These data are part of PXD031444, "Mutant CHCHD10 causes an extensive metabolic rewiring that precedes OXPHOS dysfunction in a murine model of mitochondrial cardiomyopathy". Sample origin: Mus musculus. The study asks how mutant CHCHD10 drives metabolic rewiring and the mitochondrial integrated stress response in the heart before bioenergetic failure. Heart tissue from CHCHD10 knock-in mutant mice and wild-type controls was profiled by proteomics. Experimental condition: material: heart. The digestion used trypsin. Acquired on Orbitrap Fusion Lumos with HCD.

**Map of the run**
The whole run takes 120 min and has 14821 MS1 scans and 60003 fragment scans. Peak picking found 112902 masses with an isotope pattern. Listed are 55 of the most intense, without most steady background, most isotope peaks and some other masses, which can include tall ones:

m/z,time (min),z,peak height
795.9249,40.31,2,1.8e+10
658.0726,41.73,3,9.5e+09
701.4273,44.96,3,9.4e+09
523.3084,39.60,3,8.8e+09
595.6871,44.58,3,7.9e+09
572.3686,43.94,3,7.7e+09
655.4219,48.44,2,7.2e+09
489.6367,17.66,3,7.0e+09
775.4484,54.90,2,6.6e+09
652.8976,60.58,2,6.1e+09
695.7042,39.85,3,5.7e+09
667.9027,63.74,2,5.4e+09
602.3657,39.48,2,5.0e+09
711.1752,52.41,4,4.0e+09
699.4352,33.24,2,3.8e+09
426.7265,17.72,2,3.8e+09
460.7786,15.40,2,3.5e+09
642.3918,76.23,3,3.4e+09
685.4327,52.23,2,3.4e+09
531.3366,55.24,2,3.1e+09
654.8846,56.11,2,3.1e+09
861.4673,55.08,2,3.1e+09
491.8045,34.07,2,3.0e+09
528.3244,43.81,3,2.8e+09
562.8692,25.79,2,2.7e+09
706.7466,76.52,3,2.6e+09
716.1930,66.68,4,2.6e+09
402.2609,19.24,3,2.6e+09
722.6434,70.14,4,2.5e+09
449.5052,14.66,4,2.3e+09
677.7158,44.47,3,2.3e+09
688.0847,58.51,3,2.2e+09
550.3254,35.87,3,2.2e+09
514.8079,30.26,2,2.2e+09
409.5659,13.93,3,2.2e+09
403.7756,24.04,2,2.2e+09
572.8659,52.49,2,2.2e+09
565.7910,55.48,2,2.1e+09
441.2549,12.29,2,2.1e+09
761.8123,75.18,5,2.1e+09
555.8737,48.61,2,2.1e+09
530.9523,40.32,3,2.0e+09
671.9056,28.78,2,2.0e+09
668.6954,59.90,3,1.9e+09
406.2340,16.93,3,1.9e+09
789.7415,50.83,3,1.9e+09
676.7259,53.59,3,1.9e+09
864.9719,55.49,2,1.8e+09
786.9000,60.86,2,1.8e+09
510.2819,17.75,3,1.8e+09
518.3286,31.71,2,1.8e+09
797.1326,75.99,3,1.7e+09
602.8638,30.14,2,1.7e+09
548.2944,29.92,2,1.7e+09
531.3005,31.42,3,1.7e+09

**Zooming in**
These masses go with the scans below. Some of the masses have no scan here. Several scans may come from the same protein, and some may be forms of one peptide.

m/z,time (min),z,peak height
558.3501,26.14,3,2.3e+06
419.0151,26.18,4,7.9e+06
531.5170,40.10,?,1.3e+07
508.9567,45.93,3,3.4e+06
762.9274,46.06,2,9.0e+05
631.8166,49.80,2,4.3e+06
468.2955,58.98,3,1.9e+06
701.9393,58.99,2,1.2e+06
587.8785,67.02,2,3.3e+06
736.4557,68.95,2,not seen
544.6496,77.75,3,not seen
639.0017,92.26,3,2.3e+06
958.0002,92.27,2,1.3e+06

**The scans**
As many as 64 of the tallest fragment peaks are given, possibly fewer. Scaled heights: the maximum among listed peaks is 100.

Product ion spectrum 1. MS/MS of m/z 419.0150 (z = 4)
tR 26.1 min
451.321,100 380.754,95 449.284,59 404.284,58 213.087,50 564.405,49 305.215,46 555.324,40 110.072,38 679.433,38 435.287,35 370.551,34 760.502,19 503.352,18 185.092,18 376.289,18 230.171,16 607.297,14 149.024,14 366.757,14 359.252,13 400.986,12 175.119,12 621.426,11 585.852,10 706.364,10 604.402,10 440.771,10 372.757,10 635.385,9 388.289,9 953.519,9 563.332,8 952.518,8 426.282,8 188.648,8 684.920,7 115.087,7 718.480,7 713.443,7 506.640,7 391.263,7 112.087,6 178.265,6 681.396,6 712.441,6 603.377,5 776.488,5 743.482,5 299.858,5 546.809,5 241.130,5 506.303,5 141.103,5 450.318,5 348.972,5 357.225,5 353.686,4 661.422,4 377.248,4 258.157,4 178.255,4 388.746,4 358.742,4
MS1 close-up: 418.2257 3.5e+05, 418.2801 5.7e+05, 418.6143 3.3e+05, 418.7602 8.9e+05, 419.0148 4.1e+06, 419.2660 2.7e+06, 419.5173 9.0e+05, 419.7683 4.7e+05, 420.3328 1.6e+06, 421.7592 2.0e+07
Assignment: [TMTpro]-VVTRHPDLK[TMTpro] (99%)
Peak identities: 110.07: imm H | 112.09: imm R-NH3 | 185.09: internal PD-CO | 213.09: internal PD | 258.16: internal TR | 299.86: b5^3 | 305.22: intact tag | 357.23: y6^3 | 370.55: b7^3 | 376.29: a1 | 380.75: b4^2 | 388.75: y4^2 | 404.28: b1 | 440.77: b5-NH3^2 | 449.28: b5^2 | 451.32: y1 | 503.35: b2 | 546.81: b7-NH3^2 | 555.32: b7^2 | 564.41: y2 | 585.85: y7^2 | 604.40: b3 | 635.39: y8^2 | 661.42: y3-H2O | 679.43: y3 | 743.48: b4-NH3 | 760.50: b4 | 776.49: y4

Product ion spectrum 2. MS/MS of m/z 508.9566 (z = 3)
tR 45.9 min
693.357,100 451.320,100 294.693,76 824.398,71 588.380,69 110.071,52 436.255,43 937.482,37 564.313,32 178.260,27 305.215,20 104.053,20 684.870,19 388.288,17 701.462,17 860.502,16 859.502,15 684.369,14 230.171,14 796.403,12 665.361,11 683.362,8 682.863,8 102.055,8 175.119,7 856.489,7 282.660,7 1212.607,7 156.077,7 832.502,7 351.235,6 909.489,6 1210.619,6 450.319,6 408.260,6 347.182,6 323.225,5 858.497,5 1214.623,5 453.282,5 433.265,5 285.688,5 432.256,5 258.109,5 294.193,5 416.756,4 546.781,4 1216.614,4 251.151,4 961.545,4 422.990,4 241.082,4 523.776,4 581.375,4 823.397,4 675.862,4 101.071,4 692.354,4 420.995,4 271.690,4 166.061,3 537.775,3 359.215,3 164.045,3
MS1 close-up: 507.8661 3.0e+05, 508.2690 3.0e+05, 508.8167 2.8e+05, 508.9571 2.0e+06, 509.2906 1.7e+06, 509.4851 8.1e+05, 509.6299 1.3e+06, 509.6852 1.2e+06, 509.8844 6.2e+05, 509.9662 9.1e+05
Assignment: [TMTpro]-MQEMLHK[TMTpro] (99%)
Peak identities: 101.07: imm Q | 102.06: imm E | 104.05: imm M | 110.07: imm H | 251.15: internal LH | 258.11: internal QE | 294.69: y2^2 | 305.22: intact tag | 351.24: y3^2 | 408.26: a1 | 416.76: y4^2 | 436.26: b1 | 451.32: y1 | 537.78: b6^2 | 564.31: b2 | 588.38: y2 | 665.36: a3 | 693.36: b3 | 701.46: y3 | 796.40: a4 | 824.40: b4 | 832.50: y4 | 909.49: a5 | 937.48: b5 | 961.55: y5

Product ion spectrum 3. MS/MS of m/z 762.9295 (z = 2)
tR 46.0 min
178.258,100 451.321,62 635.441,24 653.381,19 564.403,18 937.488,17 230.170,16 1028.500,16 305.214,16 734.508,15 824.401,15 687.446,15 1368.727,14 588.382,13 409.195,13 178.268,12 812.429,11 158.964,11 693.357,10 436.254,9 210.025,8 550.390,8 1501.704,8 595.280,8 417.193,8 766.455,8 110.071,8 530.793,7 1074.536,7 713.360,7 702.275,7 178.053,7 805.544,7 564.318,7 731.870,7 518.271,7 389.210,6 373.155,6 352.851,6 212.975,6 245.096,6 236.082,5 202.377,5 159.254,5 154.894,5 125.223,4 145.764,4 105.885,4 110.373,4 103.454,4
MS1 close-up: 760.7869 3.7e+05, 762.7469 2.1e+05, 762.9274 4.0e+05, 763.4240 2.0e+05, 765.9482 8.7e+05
The same neutral mass as scan 2, at another charge and at about the same time. The peaks in common include that scan's b1, b2, b3, b4, b5, y1 and y2.
Assignment: [TMTpro]-MQEMLHK[TMTpro] (99%)
Peak identities: 110.07: imm H | 305.21: intact tag | 436.25: b1 | 451.32: y1 | 564.32: b2 | 588.38: y2 | 693.36: b3 | 824.40: b4 | 937.49: b5 | 1074.54: b6

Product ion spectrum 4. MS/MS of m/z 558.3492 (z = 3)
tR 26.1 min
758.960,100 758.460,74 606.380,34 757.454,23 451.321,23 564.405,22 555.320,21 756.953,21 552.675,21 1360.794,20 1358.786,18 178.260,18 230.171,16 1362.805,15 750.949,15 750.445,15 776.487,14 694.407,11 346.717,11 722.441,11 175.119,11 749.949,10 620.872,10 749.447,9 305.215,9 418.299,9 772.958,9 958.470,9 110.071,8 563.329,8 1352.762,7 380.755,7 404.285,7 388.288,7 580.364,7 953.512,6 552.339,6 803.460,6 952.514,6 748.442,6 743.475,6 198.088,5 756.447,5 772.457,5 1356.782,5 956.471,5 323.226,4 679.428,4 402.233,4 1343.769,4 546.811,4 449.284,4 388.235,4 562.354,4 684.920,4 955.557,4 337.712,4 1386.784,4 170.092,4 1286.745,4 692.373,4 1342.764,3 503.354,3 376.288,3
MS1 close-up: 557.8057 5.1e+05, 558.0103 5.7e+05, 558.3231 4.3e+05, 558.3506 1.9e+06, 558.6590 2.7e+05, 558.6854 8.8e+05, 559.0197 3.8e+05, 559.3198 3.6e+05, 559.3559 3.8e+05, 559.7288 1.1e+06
Same neutral mass as scan 1, at another charge and at about the same time. Shared peaks include scan 1's b2, b4^2, b5^2, b7^2, y1, y2, y3 and y4.
Assignment: [TMTpro]-VVTRHPDLK[TMTpro] (99%)
Peak identities: 110.07: imm H | 305.22: intact tag | 376.29: a1 | 380.76: b4^2 | 404.29: b1 | 449.28: b5^2 | 451.32: y1 | 503.35: b2 | 546.81: b7-NH3^2 | 552.68: prec-NH3^3 | 555.32: b7^2 | 564.41: y2 | 679.43: y3 | 743.48: b4-NH3 | 776.49: y4

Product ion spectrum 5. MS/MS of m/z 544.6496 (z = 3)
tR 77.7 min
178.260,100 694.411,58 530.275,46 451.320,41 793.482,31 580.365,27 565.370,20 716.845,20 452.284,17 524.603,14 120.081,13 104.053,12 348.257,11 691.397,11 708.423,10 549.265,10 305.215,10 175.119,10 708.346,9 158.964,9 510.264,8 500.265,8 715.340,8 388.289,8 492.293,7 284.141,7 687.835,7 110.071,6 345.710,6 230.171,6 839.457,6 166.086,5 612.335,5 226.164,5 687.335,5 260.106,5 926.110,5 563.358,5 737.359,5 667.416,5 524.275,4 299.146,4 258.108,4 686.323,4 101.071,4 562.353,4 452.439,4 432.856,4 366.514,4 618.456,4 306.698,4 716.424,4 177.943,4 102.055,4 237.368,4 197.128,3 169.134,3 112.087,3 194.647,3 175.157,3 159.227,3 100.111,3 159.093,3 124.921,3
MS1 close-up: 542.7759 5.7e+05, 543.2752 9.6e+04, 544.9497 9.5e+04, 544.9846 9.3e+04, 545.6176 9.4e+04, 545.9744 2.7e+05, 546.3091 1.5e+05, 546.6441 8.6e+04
Assignment: [TMTpro]-FLEVMQEK[TMTpro] (95%)
Peak identities: 101.07: imm Q | 102.06: imm E | 104.05: imm M | 120.08: imm F | 226.16: y1^2 | 305.22: intact tag | 345.71: y3-H2O^2 | 451.32: y1 | 452.28: b1 | 562.35: y2-H2O | 565.37: b2 | 580.37: y2 | 691.40: y3-NH3 | 694.41: b3 | 708.42: y3 | 793.48: b4 | 839.46: y4

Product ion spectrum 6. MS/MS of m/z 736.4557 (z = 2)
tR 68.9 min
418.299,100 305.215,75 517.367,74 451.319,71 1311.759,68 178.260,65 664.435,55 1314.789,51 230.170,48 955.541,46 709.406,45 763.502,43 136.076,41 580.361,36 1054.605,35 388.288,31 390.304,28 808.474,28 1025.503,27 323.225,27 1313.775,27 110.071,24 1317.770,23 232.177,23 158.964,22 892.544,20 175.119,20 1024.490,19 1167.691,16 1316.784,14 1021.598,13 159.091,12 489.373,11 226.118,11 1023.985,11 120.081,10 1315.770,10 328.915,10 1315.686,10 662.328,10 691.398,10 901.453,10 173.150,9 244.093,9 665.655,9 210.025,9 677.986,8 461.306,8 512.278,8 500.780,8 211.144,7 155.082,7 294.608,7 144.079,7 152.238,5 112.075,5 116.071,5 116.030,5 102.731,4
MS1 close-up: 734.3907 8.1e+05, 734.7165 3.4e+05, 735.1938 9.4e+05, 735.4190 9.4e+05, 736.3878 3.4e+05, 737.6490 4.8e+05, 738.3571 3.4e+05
Assignment: [TMTpro]-LVFVEEK[TMTpro] (99%)
Peak identities: 120.08: imm F | 305.22: intact tag | 390.30: a1 | 418.30: b1 | 451.32: y1 | 489.37: a2 | 517.37: b2 | 580.36: y2 | 664.44: b3 | 691.40: y3-H2O | 709.41: y3 | 763.50: b4 | 808.47: y4 | 892.54: b5 | 955.54: y5 | 1054.61: y6

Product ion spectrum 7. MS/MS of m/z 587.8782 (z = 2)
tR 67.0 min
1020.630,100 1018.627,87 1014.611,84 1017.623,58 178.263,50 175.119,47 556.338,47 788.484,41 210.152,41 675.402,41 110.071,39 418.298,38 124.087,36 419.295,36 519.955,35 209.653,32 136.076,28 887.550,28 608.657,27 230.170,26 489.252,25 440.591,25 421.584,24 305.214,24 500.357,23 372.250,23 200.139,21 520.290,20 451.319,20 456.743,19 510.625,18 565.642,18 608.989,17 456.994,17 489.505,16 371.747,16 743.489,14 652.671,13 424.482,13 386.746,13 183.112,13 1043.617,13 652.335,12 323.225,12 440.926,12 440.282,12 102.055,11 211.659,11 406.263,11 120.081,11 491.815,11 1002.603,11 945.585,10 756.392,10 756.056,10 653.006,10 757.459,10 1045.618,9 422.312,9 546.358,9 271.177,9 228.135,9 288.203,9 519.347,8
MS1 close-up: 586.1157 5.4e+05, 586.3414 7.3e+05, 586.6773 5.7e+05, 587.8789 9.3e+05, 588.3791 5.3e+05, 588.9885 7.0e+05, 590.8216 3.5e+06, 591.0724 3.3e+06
Assignment: [TMTpro]-LQELVLR (98%)
Peak identities: 102.06: imm E | 175.12: y1 | 271.18: y2-NH3 | 288.20: y2 | 305.21: intact tag | 418.30: b1 | 500.36: y4 | 546.36: b2 | 675.40: b3 | 757.46: y6 | 788.48: b4 | 887.55: b5

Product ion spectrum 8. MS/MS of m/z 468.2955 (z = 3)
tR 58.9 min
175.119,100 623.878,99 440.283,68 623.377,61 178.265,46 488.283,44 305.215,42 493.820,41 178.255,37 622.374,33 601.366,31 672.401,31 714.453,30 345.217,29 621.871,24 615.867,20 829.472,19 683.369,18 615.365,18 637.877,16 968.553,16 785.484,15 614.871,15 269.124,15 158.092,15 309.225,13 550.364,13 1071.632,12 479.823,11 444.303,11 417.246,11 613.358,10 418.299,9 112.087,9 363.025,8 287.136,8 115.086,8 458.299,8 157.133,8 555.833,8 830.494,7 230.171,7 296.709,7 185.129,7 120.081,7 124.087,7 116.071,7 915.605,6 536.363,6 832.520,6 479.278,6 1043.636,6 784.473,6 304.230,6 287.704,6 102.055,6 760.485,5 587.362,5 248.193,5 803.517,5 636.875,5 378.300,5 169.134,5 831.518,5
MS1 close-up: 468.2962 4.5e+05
Assignment: [TMTpro]-IRDLIAIER (99%)
Peak identities: 102.06: imm E | 112.09: imm R-NH3 | 158.09: y1-NH3 | 175.12: y1 | 287.14: y2-NH3 | 287.70: b2^2 | 305.22: intact tag | 345.22: b3^2 | 417.25: y3 | 418.30: b1 | 458.30: b5^2 | 488.28: y4 | 493.82: b6^2 | 550.36: b7^2 | 601.37: y5 | 672.40: b3-NH3 | 714.45: y6 | 785.48: b4-NH3 | 829.47: y7 | 915.61: b5 | 968.55: y8-NH3

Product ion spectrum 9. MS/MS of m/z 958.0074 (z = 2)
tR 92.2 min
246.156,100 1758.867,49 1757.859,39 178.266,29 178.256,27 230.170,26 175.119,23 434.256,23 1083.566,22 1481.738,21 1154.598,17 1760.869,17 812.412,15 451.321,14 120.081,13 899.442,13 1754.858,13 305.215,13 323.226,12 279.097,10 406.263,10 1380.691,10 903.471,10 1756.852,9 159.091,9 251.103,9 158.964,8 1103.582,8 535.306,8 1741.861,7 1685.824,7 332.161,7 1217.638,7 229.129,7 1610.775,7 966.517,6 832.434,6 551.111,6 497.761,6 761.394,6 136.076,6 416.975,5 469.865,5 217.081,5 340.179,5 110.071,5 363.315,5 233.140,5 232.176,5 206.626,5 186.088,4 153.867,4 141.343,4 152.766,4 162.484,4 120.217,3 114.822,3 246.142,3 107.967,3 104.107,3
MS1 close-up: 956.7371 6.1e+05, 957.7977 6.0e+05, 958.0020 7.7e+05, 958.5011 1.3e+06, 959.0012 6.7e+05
Assignment: [TMTpro]-ETYNSLAAWLTDAR (90%)
Peak identities: 136.08: imm Y | 159.09: imm W | 175.12: y1 | 217.08: internal TD | 229.13: y2-NH3 | 246.16: y2 | 305.22: intact tag | 406.26: a1 | 434.26: b1 | 535.31: b2 | 761.39: y6 | 812.41: b4 | 832.43: y7 | 899.44: b5 | 903.47: y8 | 1083.57: b7 | 1103.58: y10 | 1154.60: b8 | 1217.64: y11 | 1380.69: y12 | 1481.74: y13

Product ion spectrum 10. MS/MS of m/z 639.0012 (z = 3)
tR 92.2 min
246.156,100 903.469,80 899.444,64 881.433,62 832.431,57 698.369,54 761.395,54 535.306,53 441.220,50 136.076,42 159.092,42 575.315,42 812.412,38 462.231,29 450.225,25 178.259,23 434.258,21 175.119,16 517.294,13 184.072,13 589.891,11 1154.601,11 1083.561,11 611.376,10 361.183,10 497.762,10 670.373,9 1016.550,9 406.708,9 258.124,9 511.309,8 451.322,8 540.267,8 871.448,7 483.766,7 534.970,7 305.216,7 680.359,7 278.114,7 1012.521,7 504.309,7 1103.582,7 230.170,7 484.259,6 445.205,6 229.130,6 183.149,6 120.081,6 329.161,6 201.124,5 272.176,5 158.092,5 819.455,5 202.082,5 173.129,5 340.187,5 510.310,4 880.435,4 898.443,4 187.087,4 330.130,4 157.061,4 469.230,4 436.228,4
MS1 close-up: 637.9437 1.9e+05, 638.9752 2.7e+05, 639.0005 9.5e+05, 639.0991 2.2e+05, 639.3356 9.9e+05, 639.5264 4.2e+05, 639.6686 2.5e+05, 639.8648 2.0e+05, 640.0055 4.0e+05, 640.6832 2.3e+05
The same neutral mass as scan 9, in a different charge state and at about the same time. The peaks in common include that scan's b7, b8, y1, y2, y6, y7, y8 and y10.
Assignment: [TMTpro]-ETYNSLAAWLTDAR (99%)
Peak identities: 136.08: imm Y | 158.09: y1-NH3 | 159.09: imm W | 173.13: internal SL-CO | 175.12: y1 | 184.07: internal NS-H2O | 201.12: internal SL | 202.08: internal NS | 229.13: y2-NH3 | 246.16: y2 | 258.12: internal AW | 278.11: internal YN | 305.22: intact tag | 329.16: internal AAW | 361.18: y3 | 434.26: b1 | 445.21: y4-NH3 | 462.23: y4 | 517.29: b2-H2O | 535.31: b2 | 575.32: y5 | 670.37: a3 | 680.36: b3-H2O | 698.37: b3 | 761.40: y6 | 812.41: b4 | 832.43: y7 | 871.45: a5 | 881.43: b5-H2O | 899.44: b5 | 903.47: y8 | 1012.52: b6 | 1016.55: y9 | 1083.56: b7 | 1103.58: y10 | 1154.60: b8

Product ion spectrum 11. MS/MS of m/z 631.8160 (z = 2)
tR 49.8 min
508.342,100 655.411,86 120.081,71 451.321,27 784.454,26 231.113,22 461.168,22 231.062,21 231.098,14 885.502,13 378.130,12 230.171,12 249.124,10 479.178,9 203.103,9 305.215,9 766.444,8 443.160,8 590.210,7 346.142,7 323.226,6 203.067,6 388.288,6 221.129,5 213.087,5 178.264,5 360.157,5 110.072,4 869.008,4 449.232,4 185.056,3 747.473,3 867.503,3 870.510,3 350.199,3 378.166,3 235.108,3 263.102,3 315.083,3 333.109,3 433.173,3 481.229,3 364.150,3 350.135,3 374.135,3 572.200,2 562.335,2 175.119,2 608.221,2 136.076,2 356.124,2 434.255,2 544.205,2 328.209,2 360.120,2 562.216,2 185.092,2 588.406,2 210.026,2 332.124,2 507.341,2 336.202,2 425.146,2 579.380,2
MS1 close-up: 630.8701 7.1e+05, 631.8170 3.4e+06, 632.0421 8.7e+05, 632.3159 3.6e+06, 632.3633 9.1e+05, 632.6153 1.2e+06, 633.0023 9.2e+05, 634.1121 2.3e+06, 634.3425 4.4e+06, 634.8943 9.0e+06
Assignment: DDFTEFGK[TMTpro] (99%)
Peak identities: 120.08: imm F | 203.07: a2 | 203.10: internal TE-CO | 213.09: internal TE-H2O | 221.13: internal FT-CO | 231.06: b2 | 231.10: internal TE | 231.11: internal FT-H2O | 235.11: internal DF-CO | 249.12: internal FT | 263.10: internal DF | 305.22: intact tag | 346.14: internal DFT-H2O | 350.14: a3 | 360.12: b3-H2O | 360.16: internal FTE-H2O | 364.15: internal DFT | 378.13: b3 | 378.17: internal FTE | 451.32: y1 | 461.17: b4-H2O | 479.18: b4 | 508.34: y2 | 590.21: b5-H2O | 608.22: b5 | 655.41: y3 | 766.44: y4-H2O | 784.45: y4 | 885.50: y5

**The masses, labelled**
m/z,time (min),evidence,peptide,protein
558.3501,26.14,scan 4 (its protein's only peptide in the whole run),[TMTpro]-VVTRHPDLK[TMTpro],Capns1 (rests on one peptide)
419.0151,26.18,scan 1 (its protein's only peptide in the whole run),[TMTpro]-VVTRHPDLK[TMTpro],Capns1 (rests on one peptide)
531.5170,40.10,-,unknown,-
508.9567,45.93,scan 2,[TMTpro]-MQEMLHK[TMTpro],Septin4
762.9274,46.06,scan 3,[TMTpro]-MQEMLHK[TMTpro],Septin4
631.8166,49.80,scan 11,DDFTEFGK[TMTpro],Eif3j1 (or a close relative)
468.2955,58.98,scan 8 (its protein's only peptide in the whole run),[TMTpro]-IRDLIAIER,Ngly1 (rests on one peptide)
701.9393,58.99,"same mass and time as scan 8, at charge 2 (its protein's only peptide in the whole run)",[TMTpro]-IRDLIAIER,Ngly1 (rests on one peptide)
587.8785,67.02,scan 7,[TMTpro]-LQELVLR,Golga2 (or a close relative)
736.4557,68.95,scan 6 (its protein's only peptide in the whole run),[TMTpro]-LVFVEEK[TMTpro],Senp8 (rests on one peptide)
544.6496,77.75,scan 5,[TMTpro]-FLEVMQEK[TMTpro],Golga2
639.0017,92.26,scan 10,[TMTpro]-ETYNSLAAWLTDAR,Rab4b
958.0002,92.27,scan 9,[TMTpro]-ETYNSLAAWLTDAR,Rab4b

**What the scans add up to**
- Scans 5 and 7: 2 peptides of Golgin subfamily A member 2 (Golga2, Q921M4). These scans cover residues 809-816 and 882-888 of its 999 residues. 1 of the peptides could also come from a close relative.